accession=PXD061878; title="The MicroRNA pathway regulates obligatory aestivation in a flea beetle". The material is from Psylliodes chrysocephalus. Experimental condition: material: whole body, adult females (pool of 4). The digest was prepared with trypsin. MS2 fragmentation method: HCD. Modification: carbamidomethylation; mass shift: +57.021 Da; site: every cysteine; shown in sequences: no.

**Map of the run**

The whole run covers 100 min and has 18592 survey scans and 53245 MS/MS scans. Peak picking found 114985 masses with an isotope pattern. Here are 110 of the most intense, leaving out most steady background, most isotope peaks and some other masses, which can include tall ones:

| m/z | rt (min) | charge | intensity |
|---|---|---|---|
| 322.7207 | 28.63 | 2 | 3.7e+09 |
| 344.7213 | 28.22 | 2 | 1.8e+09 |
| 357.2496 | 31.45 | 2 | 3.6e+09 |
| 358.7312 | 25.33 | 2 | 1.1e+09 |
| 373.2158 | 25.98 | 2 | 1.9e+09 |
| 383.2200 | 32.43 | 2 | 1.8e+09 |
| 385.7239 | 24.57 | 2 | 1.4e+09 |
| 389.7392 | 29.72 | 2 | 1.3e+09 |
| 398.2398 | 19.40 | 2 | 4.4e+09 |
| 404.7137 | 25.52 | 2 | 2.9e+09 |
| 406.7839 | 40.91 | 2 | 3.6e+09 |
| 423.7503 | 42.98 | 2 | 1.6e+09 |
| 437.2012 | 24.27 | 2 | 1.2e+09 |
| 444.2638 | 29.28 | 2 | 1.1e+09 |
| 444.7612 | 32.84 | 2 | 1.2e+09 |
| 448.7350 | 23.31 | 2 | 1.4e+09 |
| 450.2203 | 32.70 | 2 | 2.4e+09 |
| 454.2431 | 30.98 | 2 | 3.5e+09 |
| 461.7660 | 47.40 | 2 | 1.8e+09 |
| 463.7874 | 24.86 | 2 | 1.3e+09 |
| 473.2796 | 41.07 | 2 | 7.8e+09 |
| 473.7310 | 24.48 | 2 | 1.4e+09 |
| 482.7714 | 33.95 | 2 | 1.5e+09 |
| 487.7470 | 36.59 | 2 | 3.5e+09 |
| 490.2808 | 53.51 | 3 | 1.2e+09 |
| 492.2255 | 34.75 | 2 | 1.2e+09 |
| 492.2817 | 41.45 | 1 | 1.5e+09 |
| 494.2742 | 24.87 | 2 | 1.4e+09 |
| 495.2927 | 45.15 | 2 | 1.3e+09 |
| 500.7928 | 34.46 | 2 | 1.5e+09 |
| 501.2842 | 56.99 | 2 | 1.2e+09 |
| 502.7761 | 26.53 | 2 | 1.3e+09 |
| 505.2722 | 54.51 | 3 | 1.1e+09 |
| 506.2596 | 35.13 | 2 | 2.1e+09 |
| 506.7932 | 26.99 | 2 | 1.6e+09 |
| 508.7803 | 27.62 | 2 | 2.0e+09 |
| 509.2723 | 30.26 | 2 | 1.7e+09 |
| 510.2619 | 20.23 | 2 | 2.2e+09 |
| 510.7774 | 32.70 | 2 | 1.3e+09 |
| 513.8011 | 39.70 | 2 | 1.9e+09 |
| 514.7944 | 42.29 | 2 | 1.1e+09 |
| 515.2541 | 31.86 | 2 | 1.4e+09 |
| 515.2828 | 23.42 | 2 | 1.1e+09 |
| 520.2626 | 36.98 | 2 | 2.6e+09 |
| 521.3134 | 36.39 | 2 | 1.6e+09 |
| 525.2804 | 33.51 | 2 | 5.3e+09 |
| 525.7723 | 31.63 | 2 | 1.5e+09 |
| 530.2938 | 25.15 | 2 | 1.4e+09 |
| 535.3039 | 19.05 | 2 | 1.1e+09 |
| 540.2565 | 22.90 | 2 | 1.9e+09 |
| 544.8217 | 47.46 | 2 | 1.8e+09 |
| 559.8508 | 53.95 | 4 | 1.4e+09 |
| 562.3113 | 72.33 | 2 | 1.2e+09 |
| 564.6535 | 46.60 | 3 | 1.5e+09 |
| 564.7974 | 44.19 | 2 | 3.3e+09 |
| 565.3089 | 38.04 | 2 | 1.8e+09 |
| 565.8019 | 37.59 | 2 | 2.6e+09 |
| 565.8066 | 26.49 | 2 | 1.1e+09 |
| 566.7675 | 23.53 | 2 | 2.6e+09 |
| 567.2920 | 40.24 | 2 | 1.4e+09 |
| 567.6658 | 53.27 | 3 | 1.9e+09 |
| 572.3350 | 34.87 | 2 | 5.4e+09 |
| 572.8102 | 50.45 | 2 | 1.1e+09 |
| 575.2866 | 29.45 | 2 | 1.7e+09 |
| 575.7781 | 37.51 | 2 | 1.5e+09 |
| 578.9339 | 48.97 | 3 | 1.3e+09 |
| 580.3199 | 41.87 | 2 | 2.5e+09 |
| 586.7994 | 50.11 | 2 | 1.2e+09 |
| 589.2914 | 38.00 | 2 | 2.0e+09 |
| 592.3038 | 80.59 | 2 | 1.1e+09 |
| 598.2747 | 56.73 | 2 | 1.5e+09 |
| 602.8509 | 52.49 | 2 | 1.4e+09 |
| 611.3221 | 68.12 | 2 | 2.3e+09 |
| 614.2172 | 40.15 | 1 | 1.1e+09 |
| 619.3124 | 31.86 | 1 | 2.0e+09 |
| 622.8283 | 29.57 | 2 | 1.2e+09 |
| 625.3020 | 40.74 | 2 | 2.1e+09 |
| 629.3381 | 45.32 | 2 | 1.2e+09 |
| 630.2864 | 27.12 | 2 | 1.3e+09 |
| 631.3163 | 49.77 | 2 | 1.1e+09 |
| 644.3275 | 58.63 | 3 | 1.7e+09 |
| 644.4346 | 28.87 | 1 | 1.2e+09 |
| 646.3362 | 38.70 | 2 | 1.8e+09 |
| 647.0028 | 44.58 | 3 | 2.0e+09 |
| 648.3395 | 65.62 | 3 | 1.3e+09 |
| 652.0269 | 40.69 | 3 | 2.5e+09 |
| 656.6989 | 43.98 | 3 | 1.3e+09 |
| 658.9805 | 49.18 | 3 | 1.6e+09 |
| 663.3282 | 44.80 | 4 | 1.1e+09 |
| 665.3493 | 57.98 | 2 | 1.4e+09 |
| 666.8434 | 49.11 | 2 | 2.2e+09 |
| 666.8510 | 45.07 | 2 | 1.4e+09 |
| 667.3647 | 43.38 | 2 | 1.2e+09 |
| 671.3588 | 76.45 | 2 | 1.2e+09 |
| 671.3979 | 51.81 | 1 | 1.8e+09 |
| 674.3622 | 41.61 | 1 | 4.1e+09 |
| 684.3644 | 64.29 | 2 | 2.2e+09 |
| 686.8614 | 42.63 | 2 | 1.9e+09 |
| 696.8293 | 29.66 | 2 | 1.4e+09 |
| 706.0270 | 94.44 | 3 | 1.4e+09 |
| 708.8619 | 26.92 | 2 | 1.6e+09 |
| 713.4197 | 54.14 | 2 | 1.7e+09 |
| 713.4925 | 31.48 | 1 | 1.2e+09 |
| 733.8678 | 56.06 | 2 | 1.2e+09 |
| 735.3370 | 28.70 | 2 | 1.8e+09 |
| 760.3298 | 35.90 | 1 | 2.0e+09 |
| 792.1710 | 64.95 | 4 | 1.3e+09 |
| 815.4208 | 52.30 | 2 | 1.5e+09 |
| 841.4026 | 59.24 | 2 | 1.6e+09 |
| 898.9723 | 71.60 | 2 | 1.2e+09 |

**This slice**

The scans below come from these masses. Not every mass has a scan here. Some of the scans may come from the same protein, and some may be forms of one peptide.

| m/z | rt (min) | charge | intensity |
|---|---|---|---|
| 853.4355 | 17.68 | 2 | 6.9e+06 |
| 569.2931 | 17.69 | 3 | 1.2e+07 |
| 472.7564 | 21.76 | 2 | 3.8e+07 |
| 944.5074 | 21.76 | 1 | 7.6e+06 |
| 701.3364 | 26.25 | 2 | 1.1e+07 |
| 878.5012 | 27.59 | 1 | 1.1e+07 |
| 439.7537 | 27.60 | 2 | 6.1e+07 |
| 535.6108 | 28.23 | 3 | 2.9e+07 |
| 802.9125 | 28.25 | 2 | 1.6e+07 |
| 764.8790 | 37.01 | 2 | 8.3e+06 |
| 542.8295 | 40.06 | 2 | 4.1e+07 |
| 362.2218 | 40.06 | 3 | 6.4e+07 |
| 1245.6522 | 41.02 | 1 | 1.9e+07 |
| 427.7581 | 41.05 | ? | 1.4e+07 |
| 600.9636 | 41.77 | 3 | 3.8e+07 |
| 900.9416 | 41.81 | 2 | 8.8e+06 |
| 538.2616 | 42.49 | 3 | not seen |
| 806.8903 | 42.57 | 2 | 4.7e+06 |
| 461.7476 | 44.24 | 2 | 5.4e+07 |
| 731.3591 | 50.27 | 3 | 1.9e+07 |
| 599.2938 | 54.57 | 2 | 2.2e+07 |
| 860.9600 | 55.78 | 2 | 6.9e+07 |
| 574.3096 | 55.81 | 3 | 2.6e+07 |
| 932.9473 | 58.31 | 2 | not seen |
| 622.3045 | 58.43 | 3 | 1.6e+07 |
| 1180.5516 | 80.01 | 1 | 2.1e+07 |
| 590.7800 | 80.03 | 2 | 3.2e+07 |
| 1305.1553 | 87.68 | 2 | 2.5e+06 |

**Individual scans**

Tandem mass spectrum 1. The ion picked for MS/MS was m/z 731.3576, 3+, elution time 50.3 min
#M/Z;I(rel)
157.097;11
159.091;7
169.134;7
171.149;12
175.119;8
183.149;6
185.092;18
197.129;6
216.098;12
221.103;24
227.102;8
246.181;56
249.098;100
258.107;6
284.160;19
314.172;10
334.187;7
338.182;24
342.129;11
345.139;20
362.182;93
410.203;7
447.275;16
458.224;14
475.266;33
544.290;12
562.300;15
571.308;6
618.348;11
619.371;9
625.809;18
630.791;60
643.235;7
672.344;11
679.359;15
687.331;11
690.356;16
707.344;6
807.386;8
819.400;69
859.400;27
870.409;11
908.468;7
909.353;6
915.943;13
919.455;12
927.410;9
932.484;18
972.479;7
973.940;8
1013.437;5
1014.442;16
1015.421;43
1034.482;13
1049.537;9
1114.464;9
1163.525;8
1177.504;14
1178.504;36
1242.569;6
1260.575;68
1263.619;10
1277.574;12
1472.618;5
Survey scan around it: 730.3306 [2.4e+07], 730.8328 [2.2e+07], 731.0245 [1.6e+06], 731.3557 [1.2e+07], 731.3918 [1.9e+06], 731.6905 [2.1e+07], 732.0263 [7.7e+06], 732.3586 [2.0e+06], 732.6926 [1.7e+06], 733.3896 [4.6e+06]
Best candidate: (pyro)-QHLLSQELPEDWDKEDVK
Est. probability: 99%
Could also be: none
Peak labels: 249.098 [b2], 362.182 [b3], 819.400 [b7], 1260.575 [y10], 630.791 [y10^2], 246.181 [y2], 475.266 [b4], 859.400 [y14^2], 221.103 [a2], 345.139 [int. SQE], 932.484 [b8], 690.356 [b6], 447.275 [a4], 562.300 [b5], 458.224 [int. LSQE], 1034.482 [y8], 915.943 [y15^2], 544.290 [b5-18], 919.455 [y7], 216.098 [int. SQ], 687.331 [y11^2], 618.348 [y5], 672.344 [b6-18], 342.129 [int. PED], 227.102 [int. PE], 1163.525 [y9], 973.940 [b16^2], 410.203 [b7^2], 334.187 [a3], 972.479 [y16^2], 159.091 [W immonium], 643.235 [int. PEDWD], 258.107 [int. QE], 1242.569 [y10-18]

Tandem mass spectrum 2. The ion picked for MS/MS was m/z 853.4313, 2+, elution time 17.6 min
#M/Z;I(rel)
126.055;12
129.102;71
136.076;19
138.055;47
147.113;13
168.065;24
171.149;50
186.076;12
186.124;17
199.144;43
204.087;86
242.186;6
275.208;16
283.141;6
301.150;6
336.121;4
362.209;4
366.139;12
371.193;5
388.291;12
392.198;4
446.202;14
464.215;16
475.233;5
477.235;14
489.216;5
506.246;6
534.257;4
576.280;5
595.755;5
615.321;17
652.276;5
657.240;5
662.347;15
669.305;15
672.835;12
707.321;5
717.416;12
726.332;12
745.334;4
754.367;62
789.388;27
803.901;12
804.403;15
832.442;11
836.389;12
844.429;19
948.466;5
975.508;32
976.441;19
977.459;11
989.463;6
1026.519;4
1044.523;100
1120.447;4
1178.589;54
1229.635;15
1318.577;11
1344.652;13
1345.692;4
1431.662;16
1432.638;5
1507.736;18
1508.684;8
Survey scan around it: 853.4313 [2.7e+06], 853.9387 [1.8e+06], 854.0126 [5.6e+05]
Best candidate: VVYDGKPDDEAELKK
Est. probability: 90%
Could also be: none
Peak labels: 1044.523 [y9], 129.102 [y1-18], 754.367 [y13^2], 171.149 [a2], 199.144 [b2], 136.076 [Y immonium], 844.429 [p-18^2], 1507.736 [y13], 615.321 [y11^2], 186.124 [int. GK], 464.215 [int. YDGK], 1431.662 [b13], 275.208 [y2], 662.347 [b6], 1229.635 [y11], 804.403 [y14^2+i], 477.235 [b4], 147.113 [y1], 1344.652 [y12], 388.291 [y3], 717.416 [y6], 803.901 [y14^2], 672.835 [y12^2], 1318.577 [b12], 832.442 [y7], 989.463 [b9], 242.186 [int. LK], 301.150 [int. DGK], 707.321 [b13-18^2], 657.240 [int. PDDEAE], 534.257 [b5], 336.121 [int. YDG], 362.209 [b3], 1026.519 [y9-18]

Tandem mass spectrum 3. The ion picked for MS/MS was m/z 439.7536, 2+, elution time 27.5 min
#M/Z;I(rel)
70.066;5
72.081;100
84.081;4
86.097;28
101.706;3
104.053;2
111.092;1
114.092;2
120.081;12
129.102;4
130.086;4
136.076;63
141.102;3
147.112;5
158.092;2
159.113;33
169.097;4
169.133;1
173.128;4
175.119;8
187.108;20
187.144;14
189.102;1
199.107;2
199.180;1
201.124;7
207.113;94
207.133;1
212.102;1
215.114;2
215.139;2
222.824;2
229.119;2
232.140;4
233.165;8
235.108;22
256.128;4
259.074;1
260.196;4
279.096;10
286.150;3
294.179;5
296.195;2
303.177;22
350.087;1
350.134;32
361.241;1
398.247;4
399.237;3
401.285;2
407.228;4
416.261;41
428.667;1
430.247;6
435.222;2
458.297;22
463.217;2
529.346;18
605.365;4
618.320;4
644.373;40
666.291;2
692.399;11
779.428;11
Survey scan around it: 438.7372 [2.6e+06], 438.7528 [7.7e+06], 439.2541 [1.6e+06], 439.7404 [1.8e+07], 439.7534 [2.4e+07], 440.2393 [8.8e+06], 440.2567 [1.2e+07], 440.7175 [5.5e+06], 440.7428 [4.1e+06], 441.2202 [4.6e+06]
Best candidate: VSSFPTIK
Est. probability: 99%
Could also be: none
Peak labels: 72.081 [V immonium], 159.113 [a2], 86.097 [L/I immonium], 458.297 [y4], 187.108 [b2], 120.081 [F immonium], 779.428 [y7], 692.399 [y6], 147.112 [y1], 70.066 [P immonium], 294.179 [y5-18^2], 169.097 [b2-18], 130.086 [y1-17], 260.196 [y2], 605.365 [y5], 84.081 [K-17 immonium], 256.128 [b3-18], 129.102 [y1-18], 361.241 [y3]

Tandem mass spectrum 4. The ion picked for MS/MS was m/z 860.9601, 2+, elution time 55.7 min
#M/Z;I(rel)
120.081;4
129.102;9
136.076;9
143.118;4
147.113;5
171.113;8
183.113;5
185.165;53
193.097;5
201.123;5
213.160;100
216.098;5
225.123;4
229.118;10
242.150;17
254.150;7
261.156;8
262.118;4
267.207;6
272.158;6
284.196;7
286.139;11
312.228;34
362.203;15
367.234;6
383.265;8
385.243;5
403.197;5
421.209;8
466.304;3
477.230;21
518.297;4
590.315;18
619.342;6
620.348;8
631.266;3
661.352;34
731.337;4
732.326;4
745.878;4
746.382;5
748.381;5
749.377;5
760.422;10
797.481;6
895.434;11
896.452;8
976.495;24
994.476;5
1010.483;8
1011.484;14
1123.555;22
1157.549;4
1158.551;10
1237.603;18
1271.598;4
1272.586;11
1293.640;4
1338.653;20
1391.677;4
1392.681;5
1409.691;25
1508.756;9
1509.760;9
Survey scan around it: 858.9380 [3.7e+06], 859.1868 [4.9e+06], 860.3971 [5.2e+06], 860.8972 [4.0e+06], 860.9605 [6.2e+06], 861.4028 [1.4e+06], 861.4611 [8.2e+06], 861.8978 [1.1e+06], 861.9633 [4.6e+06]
Best candidate: VLVATNFDTVALDTNK
Est. probability: 99%
Could also be: none
Peak labels: 213.160 [b2], 185.165 [a2], 312.228 [b3], 661.352 [y6], 1409.691 [y13], 976.495 [y9], 1123.555 [y10], 477.230 [y4], 1338.653 [y12], 1237.603 [y11], 590.315 [y5], 362.203 [y3], 760.422 [y7], 1509.760 [y14+i], 1508.756 [y14], 129.102 [y1-18], 383.265 [b4], 261.156 [y2], 171.113 [int. VA], 284.196 [int. LVA], 216.098 [int. TN], 385.243 [int. LVAT], 1392.681 [y13-18+i], 183.113 [int. TV-18], 201.123 [int. TV], 147.113 [y1], 746.382 [y14-18^2+i], 262.118 [int. NF], 120.081 [F immonium], 1391.677 [y13-18], 143.118 [int. VA-28], 745.878 [y14-18^2], 466.304 [b5-18]
Probably co-isolated: LDGYNFDFETSNGIK (2+, m/z 860.40): 229.118 [b2], 286.139 [b3], 518.297 [y5], 619.342 [y6], 748.381 [y7], 1010.483 [y9], 1157.549 [y10], 1271.598 [y11]

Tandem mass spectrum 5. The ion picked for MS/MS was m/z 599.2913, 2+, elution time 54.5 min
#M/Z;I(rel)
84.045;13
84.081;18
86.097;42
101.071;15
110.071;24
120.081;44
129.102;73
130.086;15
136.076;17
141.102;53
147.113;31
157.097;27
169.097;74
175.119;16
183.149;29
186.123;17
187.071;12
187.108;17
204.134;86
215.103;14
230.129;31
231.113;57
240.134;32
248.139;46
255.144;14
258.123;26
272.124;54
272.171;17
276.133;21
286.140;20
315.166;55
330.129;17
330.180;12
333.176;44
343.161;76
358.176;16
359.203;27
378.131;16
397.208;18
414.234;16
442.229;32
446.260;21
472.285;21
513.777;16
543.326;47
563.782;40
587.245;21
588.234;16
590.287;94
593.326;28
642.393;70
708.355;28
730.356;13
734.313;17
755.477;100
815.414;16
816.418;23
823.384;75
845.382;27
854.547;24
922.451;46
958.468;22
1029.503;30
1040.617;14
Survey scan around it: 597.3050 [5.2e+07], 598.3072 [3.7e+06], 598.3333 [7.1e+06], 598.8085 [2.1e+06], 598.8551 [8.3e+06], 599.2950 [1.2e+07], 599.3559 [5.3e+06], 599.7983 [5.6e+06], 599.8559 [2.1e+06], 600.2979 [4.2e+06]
Best candidate: QFVDDFLEGK
Est. probability: 99%
Could also be: none
Peak labels: 590.287 [p-18^2], 204.134 [y2], 823.384 [y7], 129.102 [y1-18], 315.166 [y3-18], 248.139 [a2], 922.451 [y8], 120.081 [F immonium], 333.176 [y3], 86.097 [L/I immonium], 147.113 [y1], 593.326 [y5], 708.355 [y6], 258.123 [b2-18], 276.133 [b2], 446.260 [y4], 587.245 [b5-18], 84.081 [K-17 immonium], 734.313 [b6-18], 187.108 [y2-17], 330.129 [int. VDD], 186.123 [y2-18], 378.131 [int. DDF], 358.176 [b3-17], 588.234 [b5-17], 130.086 [y1-17], 101.071 [a1], 84.045 [E-18 immonium]
Probably co-isolated: GVDAVIVAISPR (2+, m/z 598.85): 157.097 [b2], 175.119 [y1], 272.124 [b3], 272.171 [y2], 343.161 [b4], 359.203 [y3], 442.229 [b5], 472.285 [y4], 543.326 [y5], 642.393 [y6], 755.477 [y7], 854.547 [y8]

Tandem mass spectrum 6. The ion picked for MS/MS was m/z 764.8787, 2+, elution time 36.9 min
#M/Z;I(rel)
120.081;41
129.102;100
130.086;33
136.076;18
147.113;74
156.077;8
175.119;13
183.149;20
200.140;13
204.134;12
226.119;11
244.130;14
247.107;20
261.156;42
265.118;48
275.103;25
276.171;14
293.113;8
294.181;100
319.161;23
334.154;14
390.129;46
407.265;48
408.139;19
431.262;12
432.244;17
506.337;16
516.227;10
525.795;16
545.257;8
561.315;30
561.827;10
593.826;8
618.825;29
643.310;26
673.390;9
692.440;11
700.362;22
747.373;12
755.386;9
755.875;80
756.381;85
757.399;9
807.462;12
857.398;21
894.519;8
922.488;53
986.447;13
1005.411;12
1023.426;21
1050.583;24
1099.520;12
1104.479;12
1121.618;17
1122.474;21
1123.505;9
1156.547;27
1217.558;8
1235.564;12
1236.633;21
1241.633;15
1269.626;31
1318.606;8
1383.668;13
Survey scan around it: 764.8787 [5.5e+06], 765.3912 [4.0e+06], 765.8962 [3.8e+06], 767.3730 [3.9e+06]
Best candidate: EYDAKDDSVVLFK
Est. probability: 99%
Could also be: none
Peak labels: 129.102 [y1-18], 294.181 [y2], 756.381 [p-18^2+i], 755.875 [p-18^2], 147.113 [y1], 922.488 [y8], 265.118 [a2], 407.265 [y3], 390.129 [b3-18], 120.081 [F immonium], 130.086 [y1-17], 561.315 [y10^2], 618.825 [y11^2], 275.103 [b2-18], 1050.583 [y9], 700.362 [y12^2], 1236.633 [y11], 1023.426 [b9], 408.139 [b3], 136.076 [Y immonium], 1121.618 [y10], 525.795 [y9^2], 506.337 [y4], 276.171 [y2-18], 244.130 [int. KD], 200.140 [int. AK], 1005.411 [b9-18], 1235.564 [b11], 1104.479 [b10-18], 807.462 [y7], 692.440 [y6], 1217.558 [b11-18], 293.113 [b2]

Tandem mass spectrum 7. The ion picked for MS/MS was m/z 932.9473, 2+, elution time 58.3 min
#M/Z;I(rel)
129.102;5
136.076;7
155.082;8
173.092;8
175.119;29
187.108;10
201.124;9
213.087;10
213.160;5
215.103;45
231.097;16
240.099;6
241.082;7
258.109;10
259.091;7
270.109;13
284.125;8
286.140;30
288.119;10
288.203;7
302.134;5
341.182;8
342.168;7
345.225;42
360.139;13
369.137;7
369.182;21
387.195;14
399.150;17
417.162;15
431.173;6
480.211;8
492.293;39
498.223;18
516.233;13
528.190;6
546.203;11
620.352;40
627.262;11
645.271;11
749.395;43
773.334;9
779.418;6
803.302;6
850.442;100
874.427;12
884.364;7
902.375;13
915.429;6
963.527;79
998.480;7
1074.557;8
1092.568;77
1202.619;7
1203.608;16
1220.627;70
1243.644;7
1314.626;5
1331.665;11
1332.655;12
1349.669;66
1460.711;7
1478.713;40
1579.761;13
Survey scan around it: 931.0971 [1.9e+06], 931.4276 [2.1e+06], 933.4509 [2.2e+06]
Best candidate: VDATEEQELTEQFGIR
Est. probability: 99%
Could also be: none
Peak labels: 850.442 [y7], 963.527 [y8], 1092.568 [y9], 1220.627 [y10], 1349.669 [y11], 215.103 [b2], 749.395 [y6], 345.225 [y3], 1478.713 [y12], 620.352 [y5], 492.293 [y4], 286.140 [b3], 175.119 [y1], 498.223 [b5-18], 1203.608 [y10-17], 231.097 [int. TE], 417.162 [int. DATE], 360.139 [int. TEE], 902.375 [b8], 270.109 [int. DAT-18], 516.233 [b5], 1579.761 [y13], 1332.655 [y11-17], 627.262 [b6-18], 1331.665 [y11-18], 645.271 [b6], 213.087 [int. TE-18], 258.109 [int. EQ], 187.108 [a2], 288.119 [int. DAT], 773.334 [b7], 155.082 [int. AT-18], 284.125 [int. ATE-18], 173.092 [int. AT], 1074.557 [y9-18], 259.091 [int. EE], 1460.711 [y12-18], 1202.619 [y10-18], 288.203 [y2], 884.364 [b8-18], 241.082 [int. EE-18], 240.099 [int. EQ-18], 302.134 [int. ATE]

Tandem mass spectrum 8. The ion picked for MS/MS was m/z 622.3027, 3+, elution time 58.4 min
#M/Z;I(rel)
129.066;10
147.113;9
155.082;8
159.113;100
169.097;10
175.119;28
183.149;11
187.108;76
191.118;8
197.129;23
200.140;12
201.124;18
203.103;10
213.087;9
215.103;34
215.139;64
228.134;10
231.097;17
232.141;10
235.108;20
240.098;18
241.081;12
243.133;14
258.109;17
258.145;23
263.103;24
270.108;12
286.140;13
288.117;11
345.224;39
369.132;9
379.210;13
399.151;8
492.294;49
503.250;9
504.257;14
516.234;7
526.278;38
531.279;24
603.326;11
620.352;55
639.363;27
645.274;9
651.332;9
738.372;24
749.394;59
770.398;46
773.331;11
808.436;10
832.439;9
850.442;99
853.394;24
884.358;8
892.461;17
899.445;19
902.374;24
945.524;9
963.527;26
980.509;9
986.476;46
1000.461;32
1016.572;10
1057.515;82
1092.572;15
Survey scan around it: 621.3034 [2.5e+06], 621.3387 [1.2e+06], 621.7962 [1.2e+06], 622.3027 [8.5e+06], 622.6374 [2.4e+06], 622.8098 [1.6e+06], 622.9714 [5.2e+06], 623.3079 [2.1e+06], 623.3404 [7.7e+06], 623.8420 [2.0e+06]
Same neutral mass as scan 7, at another charge and at about the same time. Shared peaks include that scan's y1, y3, y4, y5, y6, y7, y8 and y9.
Best candidate: VDATEEQELTEQFGIR
Est. probability: 99%
Could also be: none
Peak labels: 850.442 [y7], 187.108 [a2], 749.394 [y6], 620.352 [y5], 492.294 [y4], 345.224 [y3], 215.103 [b2], 175.119 [y1], 963.527 [y8], 902.374 [b8], 258.145 [a3], 1092.572 [y9], 286.140 [b3], 270.108 [int. DAT-18], 603.326 [y5-17], 288.117 [int. DAT], 773.331 [b7], 832.439 [y7-18], 945.524 [y8-18], 645.274 [b6], 884.358 [b8-18], 516.234 [b5]

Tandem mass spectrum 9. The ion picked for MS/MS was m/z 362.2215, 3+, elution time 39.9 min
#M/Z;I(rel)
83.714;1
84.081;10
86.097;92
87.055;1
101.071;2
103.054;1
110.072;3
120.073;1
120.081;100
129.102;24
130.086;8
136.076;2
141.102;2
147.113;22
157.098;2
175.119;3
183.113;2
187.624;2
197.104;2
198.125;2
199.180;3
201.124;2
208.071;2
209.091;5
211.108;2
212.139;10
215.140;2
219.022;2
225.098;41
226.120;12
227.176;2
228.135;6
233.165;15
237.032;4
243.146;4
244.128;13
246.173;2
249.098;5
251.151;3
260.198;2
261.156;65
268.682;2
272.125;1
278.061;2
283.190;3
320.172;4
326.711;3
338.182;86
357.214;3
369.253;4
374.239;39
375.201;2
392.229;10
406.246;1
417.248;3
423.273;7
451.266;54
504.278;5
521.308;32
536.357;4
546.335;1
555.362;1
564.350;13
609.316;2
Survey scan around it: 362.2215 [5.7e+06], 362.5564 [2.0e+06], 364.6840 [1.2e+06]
Best candidate: SHLLLFLNK
Est. probability: 99%
Could also be: none
Peak labels: 120.081 [F immonium], 86.097 [L/I immonium], 338.182 [b3], 261.156 [y2], 451.266 [b4], 225.098 [b2], 374.239 [y3], 521.308 [y4], 129.102 [y1-18], 147.113 [y1], 244.128 [y2-17], 564.350 [b5], 84.081 [K-17 immonium], 130.086 [y1-17], 423.273 [a4], 228.135 [int. LN], 504.278 [y4-17], 243.146 [y2-18], 320.172 [b3-18], 536.357 [a5], 199.180 [int. LL-28], 110.072 [H immonium], 251.151 [int. HL], 357.214 [y3-17], 197.104 [a2], 187.624 [y3^2], 375.201 [int. FLN], 227.176 [int. LL], 546.335 [b5-18], 87.055 [N immonium]

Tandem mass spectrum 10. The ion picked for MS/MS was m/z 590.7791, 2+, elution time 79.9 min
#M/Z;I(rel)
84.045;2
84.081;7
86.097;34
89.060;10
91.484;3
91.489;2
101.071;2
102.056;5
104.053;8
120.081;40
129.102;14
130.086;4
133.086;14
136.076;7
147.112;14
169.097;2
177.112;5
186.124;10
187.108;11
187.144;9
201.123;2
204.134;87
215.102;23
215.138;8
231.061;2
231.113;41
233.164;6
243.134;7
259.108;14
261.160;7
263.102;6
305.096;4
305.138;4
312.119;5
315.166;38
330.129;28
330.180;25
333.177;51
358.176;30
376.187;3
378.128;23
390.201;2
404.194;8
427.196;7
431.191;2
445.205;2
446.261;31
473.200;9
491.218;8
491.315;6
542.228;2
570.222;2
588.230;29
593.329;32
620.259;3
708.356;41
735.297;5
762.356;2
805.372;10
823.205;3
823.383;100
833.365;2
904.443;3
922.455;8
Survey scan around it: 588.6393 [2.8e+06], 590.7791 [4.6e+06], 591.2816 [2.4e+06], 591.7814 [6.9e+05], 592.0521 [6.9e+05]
Against scan 5, the neutral mass is about 17.02 Da lighter. Shared peaks include that scan's y1, y2, y3, y4, y5, y6, y7 and y8. Shifted by that mass: scan 5's b2 to 259.108.
Best candidate: (pyro)-QFVDDFLEGK
Est. probability: 99%
Could also be: none
Peak labels: 823.383 [y7], 204.134 [y2], 333.177 [y3], 231.113 [a2], 708.356 [y6], 120.081 [F immonium], 315.166 [y3-18], 86.097 [L/I immonium], 593.329 [y5], 446.261 [y4], 358.176 [b3], 588.230 [b5], 330.129 [int. VDD], 330.180 [a3], 215.102 [int. VD], 378.128 [int. DDF], 129.102 [y1-18], 147.112 [y1], 259.108 [b2], 187.108 [y2-17], 805.372 [y7-18], 186.124 [y2-18], 473.200 [b4], 215.138 [int. LE-28], 922.455 [y8], 261.160 [int. FL], 243.134 [int. LE], 84.081 [K-17 immonium], 233.164 [int. FL-28], 263.102 [int. DF], 102.056 [E immonium], 735.297 [b6], 130.086 [y1-17], 904.443 [y8-18], 376.187 [int. DFL], 390.201 [int. FLE], 84.045 [a1], 445.205 [a4], 570.222 [b5-18], 231.061 [int. DD], 101.071 [Q immonium]

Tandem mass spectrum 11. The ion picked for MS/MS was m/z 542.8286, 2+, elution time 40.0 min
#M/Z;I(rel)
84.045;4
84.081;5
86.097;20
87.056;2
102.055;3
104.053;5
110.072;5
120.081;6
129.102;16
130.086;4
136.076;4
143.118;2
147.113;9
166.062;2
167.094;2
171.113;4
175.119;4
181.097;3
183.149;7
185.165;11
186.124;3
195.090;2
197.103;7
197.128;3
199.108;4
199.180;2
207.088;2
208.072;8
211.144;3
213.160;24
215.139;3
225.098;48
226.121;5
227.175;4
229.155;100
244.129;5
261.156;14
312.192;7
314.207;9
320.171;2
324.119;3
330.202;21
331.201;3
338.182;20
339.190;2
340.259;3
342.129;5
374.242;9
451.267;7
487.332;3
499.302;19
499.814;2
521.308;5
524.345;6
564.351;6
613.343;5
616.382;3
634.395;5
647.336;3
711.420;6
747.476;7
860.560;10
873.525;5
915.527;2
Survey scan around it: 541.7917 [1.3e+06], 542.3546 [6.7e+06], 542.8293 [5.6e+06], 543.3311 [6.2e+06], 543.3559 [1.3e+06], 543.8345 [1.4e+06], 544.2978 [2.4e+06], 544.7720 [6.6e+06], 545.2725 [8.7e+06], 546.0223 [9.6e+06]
Same neutral mass as scan 9, in a different charge state and at about the same time. Shared peaks include that scan's b2, b3, b4, b5, y1, y2, y3 and y4.
Best candidate: SHLLLFLNK
Est. probability: 99%
Could also be: none
Peak labels: 225.098 [b2], 338.182 [b3], 86.097 [L/I immonium], 129.102 [y1-18], 261.156 [y2], 860.560 [y7], 374.242 [y3], 147.113 [y1], 747.476 [y6], 197.103 [a2], 451.267 [b4], 564.351 [b5], 120.081 [F immonium], 711.420 [b6], 110.072 [H immonium], 84.081 [K-17 immonium], 244.129 [y2-17], 521.308 [y4], 634.395 [y5], 130.086 [y1-17], 340.259 [int. LLL], 487.332 [int. LLLF], 320.171 [b3-18], 207.088 [b2-18], 87.056 [N immonium]

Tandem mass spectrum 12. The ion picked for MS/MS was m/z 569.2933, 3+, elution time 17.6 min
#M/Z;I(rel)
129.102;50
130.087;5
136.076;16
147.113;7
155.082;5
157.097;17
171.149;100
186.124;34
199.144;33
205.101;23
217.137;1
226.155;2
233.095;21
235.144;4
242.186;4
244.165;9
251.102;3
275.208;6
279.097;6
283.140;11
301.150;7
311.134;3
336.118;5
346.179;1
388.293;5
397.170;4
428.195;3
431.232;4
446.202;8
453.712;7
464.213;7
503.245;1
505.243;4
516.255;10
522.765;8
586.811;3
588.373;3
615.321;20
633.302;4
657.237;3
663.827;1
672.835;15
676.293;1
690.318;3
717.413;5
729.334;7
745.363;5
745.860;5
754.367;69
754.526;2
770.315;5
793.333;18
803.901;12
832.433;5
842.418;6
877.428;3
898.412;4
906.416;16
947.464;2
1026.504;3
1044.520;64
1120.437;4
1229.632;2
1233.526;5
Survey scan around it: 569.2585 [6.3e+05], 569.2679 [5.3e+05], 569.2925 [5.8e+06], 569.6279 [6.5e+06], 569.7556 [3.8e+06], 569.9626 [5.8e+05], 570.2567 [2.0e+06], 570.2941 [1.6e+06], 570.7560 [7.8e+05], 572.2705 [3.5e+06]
Same neutral mass as scan 2, in a different charge state and at about the same time. Recurring here: that scan's y6, y7, y9, y11, y11^2, y12^2, y13^2 and y14^2.
Best candidate: VVYDGKPDDEAELKK
Est. probability: 99%
Could also be: none
Peak labels: 171.149 [a2], 754.367 [y13^2], 1044.520 [y9], 129.102 [y1-18], 186.124 [int. GK], 199.144 [b2], 615.321 [y11^2], 136.076 [Y immonium], 672.835 [y12^2], 803.901 [y14^2], 522.765 [y9^2], 301.150 [int. DGK], 147.113 [y1], 464.213 [int. YDGK], 275.208 [y2], 279.097 [int. YD], 717.413 [y6], 745.860 [y13-17^2], 130.087 [y1-17], 388.293 [y3], 832.433 [y7], 336.118 [int. YDG], 745.363 [y13-18^2], 242.186 [int. LK], 657.237 [int. PDDEAE], 251.102 [int. YD-28], 1026.504 [y9-18], 586.811 [y10^2], 588.373 [y5], 947.464 [y8], 1229.632 [y11], 226.155 [int. KP], 503.245 [y13^3], 663.827 [y12-18^2]
Probably co-isolated: TMICQNM(ox)PK (2+, m/z 569.76): 233.095 [b2], 244.165 [y2], 346.179 [b3], 505.243 [y4], 633.302 [y5], 793.333 [y6], 906.416 [y7]

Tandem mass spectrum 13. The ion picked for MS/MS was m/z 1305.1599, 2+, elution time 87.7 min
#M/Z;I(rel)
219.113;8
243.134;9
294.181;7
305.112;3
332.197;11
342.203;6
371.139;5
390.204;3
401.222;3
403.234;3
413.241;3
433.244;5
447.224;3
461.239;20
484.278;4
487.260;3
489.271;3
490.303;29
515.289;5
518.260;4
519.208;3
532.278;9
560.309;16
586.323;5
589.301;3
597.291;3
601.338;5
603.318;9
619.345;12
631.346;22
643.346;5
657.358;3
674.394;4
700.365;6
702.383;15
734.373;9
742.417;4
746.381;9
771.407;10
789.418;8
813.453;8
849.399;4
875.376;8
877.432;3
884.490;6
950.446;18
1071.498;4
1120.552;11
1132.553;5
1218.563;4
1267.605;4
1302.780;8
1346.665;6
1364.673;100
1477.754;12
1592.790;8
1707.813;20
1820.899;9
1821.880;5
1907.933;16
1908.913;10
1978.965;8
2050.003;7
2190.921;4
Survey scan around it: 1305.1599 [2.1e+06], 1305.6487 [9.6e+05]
Best candidate: AFLEVAASIDDIPFGITDDEPVFK
Est. probability: 99%
Could also be: none
Peak labels: 1364.673 [y12], 490.303 [y4], 631.346 [b6], 1707.813 [y15], 461.239 [b4], 950.446 [y8], 560.309 [b5], 1907.933 [y17], 702.383 [b7], 619.345 [y5], 1477.754 [y13], 1120.552 [y10], 332.197 [b3], 771.407 [b8-18], 734.373 [y6], 1820.899 [y16], 243.134 [int. LE], 219.113 [b2], 1978.965 [y18], 1592.790 [y14], 789.418 [b8], 294.181 [y2], 2050.003 [y19], 342.203 [int. LEV], 1346.665 [y12-18], 884.490 [b9-18], 601.338 [y5-18], 433.244 [a4], 1132.553 [b11], 849.399 [y7], 413.241 [int. LEVA], 390.204 [int. FLE], 489.271 [int. FLEV]

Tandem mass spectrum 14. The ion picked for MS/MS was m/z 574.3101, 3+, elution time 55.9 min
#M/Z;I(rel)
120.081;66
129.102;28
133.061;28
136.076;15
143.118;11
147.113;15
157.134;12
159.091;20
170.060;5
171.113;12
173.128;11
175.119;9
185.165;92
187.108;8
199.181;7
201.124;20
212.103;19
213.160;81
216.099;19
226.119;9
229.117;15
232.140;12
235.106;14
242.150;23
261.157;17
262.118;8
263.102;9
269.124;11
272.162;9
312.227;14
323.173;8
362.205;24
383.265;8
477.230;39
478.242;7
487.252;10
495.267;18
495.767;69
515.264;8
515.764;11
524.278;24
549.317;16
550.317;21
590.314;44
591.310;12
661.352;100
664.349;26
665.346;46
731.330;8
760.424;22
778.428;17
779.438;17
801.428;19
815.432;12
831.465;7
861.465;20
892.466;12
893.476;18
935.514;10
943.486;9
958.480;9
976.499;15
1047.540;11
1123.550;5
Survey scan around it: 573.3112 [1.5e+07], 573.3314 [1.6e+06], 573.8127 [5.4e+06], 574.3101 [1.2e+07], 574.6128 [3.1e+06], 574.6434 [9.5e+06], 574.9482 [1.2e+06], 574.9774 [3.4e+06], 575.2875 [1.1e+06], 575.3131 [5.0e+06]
The same neutral mass as scan 4, in a different charge state and at about the same time. The peaks in common include scan 4's y2, y3, y4, y5, y6, y7, y9 and y10.
Best candidate: VLVATNFDTVALDTNK
Est. probability: 99%
Could also be: none
Peak labels: 661.352 [y6], 185.165 [a2], 213.160 [b2], 120.081 [F immonium], 590.314 [y5], 477.230 [y4], 129.102 [y1-18], 362.205 [y3], 760.424 [y7], 861.465 [y8], 201.124 [int. TV], 216.099 [int. TN], 261.157 [y2], 976.499 [y9], 229.117 [int. LD], 147.113 [y1], 235.106 [int. FD-28], 312.227 [b3], 171.113 [int. VA], 143.118 [int. VA-28], 173.128 [int. TV-28], 958.480 [y9-18], 943.486 [b9-18], 263.102 [int. FD], 272.162 [int. VAT], 262.118 [int. NF], 383.265 [b4], 1123.550 [y10]

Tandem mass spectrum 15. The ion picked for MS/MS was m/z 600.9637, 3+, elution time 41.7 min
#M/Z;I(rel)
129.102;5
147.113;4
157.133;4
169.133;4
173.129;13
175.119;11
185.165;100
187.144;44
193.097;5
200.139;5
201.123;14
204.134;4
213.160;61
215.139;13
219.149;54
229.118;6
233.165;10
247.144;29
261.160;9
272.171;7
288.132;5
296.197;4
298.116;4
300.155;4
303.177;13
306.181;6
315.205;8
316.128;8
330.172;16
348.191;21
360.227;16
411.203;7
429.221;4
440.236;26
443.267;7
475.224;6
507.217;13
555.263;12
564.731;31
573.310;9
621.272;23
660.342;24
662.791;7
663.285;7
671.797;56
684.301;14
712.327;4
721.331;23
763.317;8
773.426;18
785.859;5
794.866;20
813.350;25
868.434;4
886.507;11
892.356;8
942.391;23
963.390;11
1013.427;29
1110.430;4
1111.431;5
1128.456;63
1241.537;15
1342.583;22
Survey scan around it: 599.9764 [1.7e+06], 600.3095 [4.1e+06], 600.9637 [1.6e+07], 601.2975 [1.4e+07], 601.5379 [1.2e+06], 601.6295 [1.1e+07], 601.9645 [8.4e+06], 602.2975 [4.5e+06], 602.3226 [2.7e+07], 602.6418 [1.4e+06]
Best candidate: VLFVTIDAEEEDHQR
Est. probability: 99%
Could also be: none
Peak labels: 185.165 [a2], 1128.456 [y9], 213.160 [b2], 671.797 [y11^2], 219.149 [int. FV-28], 187.144 [int. TI-28], 564.731 [y9^2], 1013.427 [y8], 247.144 [int. FV], 440.236 [y3], 813.350 [y6], 721.331 [y12^2], 621.272 [y10^2], 942.391 [y7], 1342.583 [y11], 348.191 [int. FVT], 794.866 [y13^2], 360.227 [b3], 1241.537 [y10], 684.301 [y5], 201.123 [int. VT], 507.217 [y8^2], 173.129 [int. VT-28], 215.139 [int. TI], 303.177 [y2], 555.263 [y4], 175.119 [y1], 233.165 [int. LF-28], 261.160 [int. LF], 662.791 [y11-18^2], 663.285 [y11-17^2], 229.118 [int. ID], 785.859 [y13-18^2], 1111.431 [y9-17], 712.327 [y12-18^2], 300.155 [int. IDA]
Probably co-isolated: LASIVEQVAECQNEGR (3+, m/z 601.63): 475.224 [y4], 763.317 [y6], 892.356 [y7], 963.390 [y8]

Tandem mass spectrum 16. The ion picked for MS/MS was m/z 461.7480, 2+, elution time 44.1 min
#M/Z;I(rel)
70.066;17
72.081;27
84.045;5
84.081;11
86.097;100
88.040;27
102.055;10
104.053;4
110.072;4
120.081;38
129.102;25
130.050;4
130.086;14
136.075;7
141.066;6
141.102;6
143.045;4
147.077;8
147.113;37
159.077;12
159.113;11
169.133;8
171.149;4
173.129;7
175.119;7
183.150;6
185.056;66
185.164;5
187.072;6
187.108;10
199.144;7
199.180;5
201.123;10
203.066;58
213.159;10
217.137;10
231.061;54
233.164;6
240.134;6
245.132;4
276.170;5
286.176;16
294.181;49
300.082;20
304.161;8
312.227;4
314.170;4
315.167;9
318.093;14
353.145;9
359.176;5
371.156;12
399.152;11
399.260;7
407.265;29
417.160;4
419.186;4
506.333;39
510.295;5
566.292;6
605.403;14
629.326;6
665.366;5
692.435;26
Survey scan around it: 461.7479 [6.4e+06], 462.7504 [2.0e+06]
Relative to scan 6, the neutral mass is about 606.26 Da lighter. Shared peaks include scan 6's y1, y2, y3, y4 and y6. Moved by the same mass: that scan's b9 to 417.160 (b4 here).
Best candidate: DDSVVLFK
Est. probability: 99%
Could also be: none
Peak labels: 86.097 [L/I immonium], 203.066 [a2], 231.061 [b2], 294.181 [y2], 506.333 [y4], 120.081 [F immonium], 147.113 [y1], 407.265 [y3], 72.081 [V immonium], 88.040 [a1], 692.435 [y6], 129.102 [y1-18], 300.082 [b3-18], 286.176 [int. SVV], 130.086 [y1-17], 318.093 [b3], 605.403 [y5], 159.113 [int. SV-28], 84.081 [K-17 immonium], 399.152 [b4-18], 187.108 [int. SV], 213.159 [int. VL], 199.144 [int. VV], 399.260 [int. SVVL], 276.170 [y2-18], 185.164 [int. VL-28], 312.227 [int. VVL], 417.160 [b4], 171.149 [int. VV-28]

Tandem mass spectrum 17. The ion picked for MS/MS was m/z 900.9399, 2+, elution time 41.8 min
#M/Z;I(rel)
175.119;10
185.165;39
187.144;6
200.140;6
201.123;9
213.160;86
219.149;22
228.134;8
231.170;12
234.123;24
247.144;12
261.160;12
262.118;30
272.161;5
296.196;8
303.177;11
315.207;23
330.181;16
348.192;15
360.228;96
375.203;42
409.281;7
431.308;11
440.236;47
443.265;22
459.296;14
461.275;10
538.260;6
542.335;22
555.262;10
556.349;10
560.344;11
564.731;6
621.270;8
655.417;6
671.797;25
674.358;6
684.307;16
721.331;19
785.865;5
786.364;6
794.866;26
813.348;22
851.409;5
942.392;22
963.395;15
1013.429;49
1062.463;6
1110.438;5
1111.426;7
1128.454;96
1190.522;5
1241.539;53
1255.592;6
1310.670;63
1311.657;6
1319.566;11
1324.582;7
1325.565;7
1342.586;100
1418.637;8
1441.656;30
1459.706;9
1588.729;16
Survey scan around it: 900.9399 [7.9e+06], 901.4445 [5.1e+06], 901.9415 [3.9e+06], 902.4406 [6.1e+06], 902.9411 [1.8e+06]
The same neutral mass as scan 15, at another charge and at about the same time. Recurring here: scan 15's y9, y9^2, y10, y10^2, y11, y11^2, y12^2 and y13^2.
Best candidate: VLFVTIDAEEEDHQR
Est. probability: 99%
Could also be: none
Peak labels: 1342.586 [y11], 1128.454 [y9], 360.228 [b3], 213.160 [b2], 1241.539 [y10], 1013.429 [y8], 440.236 [y3], 185.165 [a2], 1441.656 [y12], 794.866 [y13^2], 671.797 [y11^2], 219.149 [int. FV-28], 813.348 [y6], 942.392 [y7], 542.335 [b5-18], 721.331 [y12^2], 1588.729 [y13], 330.181 [int. FVT-18], 684.307 [y5], 348.192 [int. FVT], 459.296 [b4], 247.144 [int. FV], 261.160 [int. LF], 303.177 [y2], 560.344 [b5], 555.262 [y4], 175.119 [y1], 461.275 [int. LFVT], 201.123 [int. VT], 621.270 [y10^2], 1325.565 [y11-17], 1324.582 [y11-18], 1111.426 [y9-17], 655.417 [b6-18], 564.731 [y9^2], 786.364 [y13-18^2+i], 851.409 [y14^2], 785.865 [y13-18^2], 1110.438 [y9-18]

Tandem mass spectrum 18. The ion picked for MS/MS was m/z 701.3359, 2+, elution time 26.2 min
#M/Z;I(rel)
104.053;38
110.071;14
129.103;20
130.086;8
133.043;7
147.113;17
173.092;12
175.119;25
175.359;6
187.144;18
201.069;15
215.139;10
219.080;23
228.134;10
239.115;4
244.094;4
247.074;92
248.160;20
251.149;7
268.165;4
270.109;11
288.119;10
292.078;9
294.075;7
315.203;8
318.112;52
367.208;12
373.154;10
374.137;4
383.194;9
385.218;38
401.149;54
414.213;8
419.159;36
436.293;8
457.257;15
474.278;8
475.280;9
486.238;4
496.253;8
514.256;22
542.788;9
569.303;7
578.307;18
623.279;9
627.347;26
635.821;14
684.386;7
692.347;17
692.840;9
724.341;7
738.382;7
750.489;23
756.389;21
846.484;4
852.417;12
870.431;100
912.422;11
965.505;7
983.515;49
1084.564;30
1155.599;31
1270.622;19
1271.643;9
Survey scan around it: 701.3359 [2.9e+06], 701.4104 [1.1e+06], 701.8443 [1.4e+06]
Best candidate: unidentified

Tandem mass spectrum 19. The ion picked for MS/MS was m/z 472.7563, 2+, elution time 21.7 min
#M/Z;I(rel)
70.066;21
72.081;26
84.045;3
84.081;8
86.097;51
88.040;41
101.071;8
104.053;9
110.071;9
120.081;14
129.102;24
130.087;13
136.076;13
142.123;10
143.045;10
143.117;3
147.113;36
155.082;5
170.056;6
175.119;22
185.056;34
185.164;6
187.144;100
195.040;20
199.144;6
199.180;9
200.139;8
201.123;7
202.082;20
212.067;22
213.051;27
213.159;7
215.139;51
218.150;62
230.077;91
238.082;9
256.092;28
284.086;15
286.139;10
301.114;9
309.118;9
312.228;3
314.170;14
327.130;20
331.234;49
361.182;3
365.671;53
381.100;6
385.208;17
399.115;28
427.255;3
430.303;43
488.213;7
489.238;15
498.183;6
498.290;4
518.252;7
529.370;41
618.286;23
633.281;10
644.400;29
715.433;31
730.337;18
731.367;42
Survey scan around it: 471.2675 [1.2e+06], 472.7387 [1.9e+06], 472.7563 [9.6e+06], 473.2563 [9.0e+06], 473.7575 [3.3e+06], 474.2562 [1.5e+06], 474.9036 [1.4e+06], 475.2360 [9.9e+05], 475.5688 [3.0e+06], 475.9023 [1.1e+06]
Best candidate: DNADVVIAK
Est. probability: 99%
Could also be: none
Peak labels: 230.077 [b2], 218.150 [y2], 86.097 [L/I immonium], 331.234 [y3], 430.303 [y4], 529.370 [y5], 88.040 [a1], 147.113 [y1], 715.433 [y7], 644.400 [y6], 399.115 [b4-17], 213.051 [b2-17], 72.081 [V immonium], 129.102 [y1-18], 212.067 [b2-18], 202.082 [a2], 385.208 [int. ADVV], 284.086 [b3-17], 314.170 [int. DVV], 130.087 [y1-17], 286.139 [int. ADV], 301.114 [b3], 84.081 [K-17 immonium], 200.139 [y2-18], 201.123 [y2-17], 213.159 [int. VI], 498.183 [b5-17], 199.144 [int. VV], 185.164 [int. VI-28], 427.255 [int. DVVI], 312.228 [int. VVI]
Probably co-isolated: TLLEQADR (2+, m/z 473.25): 175.119 [y1], 215.139 [b2], 361.182 [y3], 489.238 [y4], 618.286 [y5], 731.367 [y6]

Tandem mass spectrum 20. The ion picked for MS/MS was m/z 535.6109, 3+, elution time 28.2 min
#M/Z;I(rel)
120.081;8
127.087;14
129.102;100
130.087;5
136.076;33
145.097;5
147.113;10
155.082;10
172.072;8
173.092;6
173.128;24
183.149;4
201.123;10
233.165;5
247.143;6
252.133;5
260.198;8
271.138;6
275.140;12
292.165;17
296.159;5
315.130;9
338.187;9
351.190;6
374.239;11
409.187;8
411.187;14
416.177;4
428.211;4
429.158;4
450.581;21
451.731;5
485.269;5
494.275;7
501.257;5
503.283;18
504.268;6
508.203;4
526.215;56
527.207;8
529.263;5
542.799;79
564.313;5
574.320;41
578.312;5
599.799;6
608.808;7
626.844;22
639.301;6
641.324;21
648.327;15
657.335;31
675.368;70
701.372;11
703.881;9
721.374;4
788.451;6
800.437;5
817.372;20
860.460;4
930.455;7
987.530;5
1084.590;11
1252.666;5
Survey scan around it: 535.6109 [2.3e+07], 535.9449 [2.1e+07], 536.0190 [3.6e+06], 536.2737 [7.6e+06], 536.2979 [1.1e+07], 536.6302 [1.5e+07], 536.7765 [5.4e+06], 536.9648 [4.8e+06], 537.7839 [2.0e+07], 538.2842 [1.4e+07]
Best candidate: YKPPTDDLTAENLK
Est. probability: 99%
Could also be: none
Peak labels: 129.102 [y1-18], 675.368 [y6], 526.215 [int. PPTDD], 574.320 [y5], 136.076 [Y immonium], 657.335 [y12^2], 817.372 [b7], 503.283 [y4], 292.165 [b2], 648.327 [y12-18^2], 411.187 [int. PPTD], 275.140 [b2-17], 374.239 [y3], 147.113 [y1], 315.130 [int. AEN], 338.187 [y6^2], 260.198 [y2], 409.187 [b7^2], 608.808 [y11^2], 930.455 [b8], 599.799 [y11-18^2], 639.301 [int. PPTDDL], 788.451 [y7], 485.269 [y4-18], 130.087 [y1-17], 296.159 [int. PPT], 428.211 [int. AENL], 429.158 [int. PTDD], 416.177 [int. TAEN], 721.374 [y13^2]

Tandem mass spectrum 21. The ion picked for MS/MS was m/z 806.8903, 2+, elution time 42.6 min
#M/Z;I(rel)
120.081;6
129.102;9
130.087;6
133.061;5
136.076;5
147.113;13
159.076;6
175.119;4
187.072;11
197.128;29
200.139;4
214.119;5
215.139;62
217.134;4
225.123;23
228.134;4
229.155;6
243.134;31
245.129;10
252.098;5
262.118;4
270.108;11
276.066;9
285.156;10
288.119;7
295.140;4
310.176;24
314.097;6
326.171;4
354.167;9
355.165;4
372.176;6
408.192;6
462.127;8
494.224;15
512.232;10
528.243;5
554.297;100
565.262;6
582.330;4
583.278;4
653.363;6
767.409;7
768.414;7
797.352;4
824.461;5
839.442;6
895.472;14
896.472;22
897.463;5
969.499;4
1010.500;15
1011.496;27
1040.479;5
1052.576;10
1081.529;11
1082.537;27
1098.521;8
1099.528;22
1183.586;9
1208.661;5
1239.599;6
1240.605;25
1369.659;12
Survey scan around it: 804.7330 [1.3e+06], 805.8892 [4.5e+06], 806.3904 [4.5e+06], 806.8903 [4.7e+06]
Best candidate: DCEGVDILEHVQAK
Est. probability: 90%
Could also be: none
Peak labels: 147.113 [y1], 1052.576 [y9], 276.066 [b2], 129.102 [y1-18], 462.127 [b4], 130.087 [y1-17], 1208.661 [y11], 824.461 [y7], 200.139 [y2-18], 582.330 [y5]
Probably co-isolated: ELEGTADGANVPFYK (2+, m/z 805.89): 243.134 [b2], 310.176 [y2], 372.176 [b3], 554.297 [y4], 653.363 [y5], 767.409 [y6], 895.472 [y8], 1081.529 [y10], 1239.599 [y12]

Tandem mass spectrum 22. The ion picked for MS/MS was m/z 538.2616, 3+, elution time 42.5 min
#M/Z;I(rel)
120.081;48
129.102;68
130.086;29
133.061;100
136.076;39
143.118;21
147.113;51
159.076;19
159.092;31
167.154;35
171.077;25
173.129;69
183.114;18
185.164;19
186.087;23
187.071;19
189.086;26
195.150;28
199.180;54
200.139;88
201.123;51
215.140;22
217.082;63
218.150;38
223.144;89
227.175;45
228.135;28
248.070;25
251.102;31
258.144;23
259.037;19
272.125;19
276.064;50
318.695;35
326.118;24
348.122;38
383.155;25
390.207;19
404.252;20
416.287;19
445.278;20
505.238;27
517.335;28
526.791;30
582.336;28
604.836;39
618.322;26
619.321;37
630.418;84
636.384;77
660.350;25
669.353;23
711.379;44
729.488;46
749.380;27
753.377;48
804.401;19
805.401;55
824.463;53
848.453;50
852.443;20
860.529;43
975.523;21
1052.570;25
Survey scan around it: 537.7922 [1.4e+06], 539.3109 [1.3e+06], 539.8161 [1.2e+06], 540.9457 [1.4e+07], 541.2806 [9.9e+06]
The same neutral mass as scan 21, in a different charge state and at about the same time. Recurring here: scan 21's b2, y1, y5, y7 and y9.
Best candidate: DCEGVDILEHVQAK
Est. probability: 99%
Could also be: none
Peak labels: 223.144 [y4^2], 200.139 [y2-18], 129.102 [y1-18], 824.463 [y7], 147.113 [y1], 201.123 [y2-17], 276.064 [b2], 711.379 [y6], 604.836 [y11^2], 218.150 [y2], 526.791 [y9^2], 130.086 [y1-17], 582.336 [y5], 1052.570 [y9], 248.070 [a2], 660.350 [y12-18^2], 669.353 [y12^2], 445.278 [y4], 272.125 [int. GVD]

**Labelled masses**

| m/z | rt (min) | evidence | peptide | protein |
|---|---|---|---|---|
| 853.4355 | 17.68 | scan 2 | VVYDGKPDDEAELKK | Protein disulfide-isomerase (A0A9P0GF67) |
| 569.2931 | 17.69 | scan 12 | VVYDGKPDDEAELKK | Protein disulfide-isomerase (A0A9P0GF67) |
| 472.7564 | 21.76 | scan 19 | DNADVVIAK | Protein disulfide-isomerase (A0A9P0GF67) |
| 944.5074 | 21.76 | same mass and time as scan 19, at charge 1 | DNADVVIAK | Protein disulfide-isomerase (A0A9P0GF67) |
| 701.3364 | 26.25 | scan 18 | unknown | - |
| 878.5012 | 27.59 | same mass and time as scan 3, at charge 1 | VSSFPTIK | Protein disulfide-isomerase (A0A9P0GF67) |
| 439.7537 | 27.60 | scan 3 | VSSFPTIK | Protein disulfide-isomerase (A0A9P0GF67) |
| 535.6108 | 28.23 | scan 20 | YKPPTDDLTAENLK | Protein disulfide-isomerase (A0A9P0GF67) |
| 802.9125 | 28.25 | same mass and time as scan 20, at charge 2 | YKPPTDDLTAENLK | Protein disulfide-isomerase (A0A9P0GF67) |
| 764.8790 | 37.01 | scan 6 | EYDAKDDSVVLFK | Protein disulfide-isomerase (A0A9P0GF67) |
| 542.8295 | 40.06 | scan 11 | SHLLLFLNK | Protein disulfide-isomerase (A0A9P0GF67) |
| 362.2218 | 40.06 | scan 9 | SHLLLFLNK | Protein disulfide-isomerase (A0A9P0GF67) |
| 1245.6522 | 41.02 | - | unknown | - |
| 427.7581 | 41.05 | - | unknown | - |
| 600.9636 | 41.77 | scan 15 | VLFVTIDAEEEDHQR | Protein disulfide-isomerase (A0A9P0GF67) |
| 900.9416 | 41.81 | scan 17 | VLFVTIDAEEEDHQR | Protein disulfide-isomerase (A0A9P0GF67) |
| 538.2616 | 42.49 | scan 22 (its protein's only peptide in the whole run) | DCEGVDILEHVQAK | furin (A0A9P0CJK9) (rests on one peptide) |
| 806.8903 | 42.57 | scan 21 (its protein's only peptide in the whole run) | DCEGVDILEHVQAK | furin (A0A9P0CJK9) (rests on one peptide) |
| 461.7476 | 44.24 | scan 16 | DDSVVLFK | Protein disulfide-isomerase (A0A9P0GF67) |
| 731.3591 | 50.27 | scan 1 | (pyro)-QHLLSQELPEDWDKEDVK | Protein disulfide-isomerase (A0A9P0GF67) |
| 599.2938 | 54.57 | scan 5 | QFVDDFLEGK | Protein disulfide-isomerase (A0A9P0GF67) |
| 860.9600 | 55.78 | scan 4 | VLVATNFDTVALDTNK | Protein disulfide-isomerase (A0A9P0GF67) |
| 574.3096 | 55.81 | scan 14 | VLVATNFDTVALDTNK | Protein disulfide-isomerase (A0A9P0GF67) |
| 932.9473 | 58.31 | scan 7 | VDATEEQELTEQFGIR | Protein disulfide-isomerase (A0A9P0GF67) |
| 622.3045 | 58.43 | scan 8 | VDATEEQELTEQFGIR | Protein disulfide-isomerase (A0A9P0GF67) |
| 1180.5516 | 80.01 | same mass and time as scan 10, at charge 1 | (pyro)-QFVDDFLEGK | Protein disulfide-isomerase (A0A9P0GF67) |
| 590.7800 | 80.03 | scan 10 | (pyro)-QFVDDFLEGK | Protein disulfide-isomerase (A0A9P0GF67) |
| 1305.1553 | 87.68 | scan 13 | AFLEVAASIDDIPFGITDDEPVFK | Protein disulfide-isomerase (A0A9P0GF67) |

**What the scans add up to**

- Scans 1, 2, 3, 4, 5, 6, 7, 8, 9, 10, 11, 12, 13, 14, 15, 16, 17, 19 and 20: 13 peptides of Protein disulfide-isomerase (PSYICH_LOCUS9341, A0A9P0GF67). These scans cover residues 85-100, 171-207, 214-228, 256-264, 287-301, 328-351, 354-387, 417-425 and 438-445 of its 498 residues.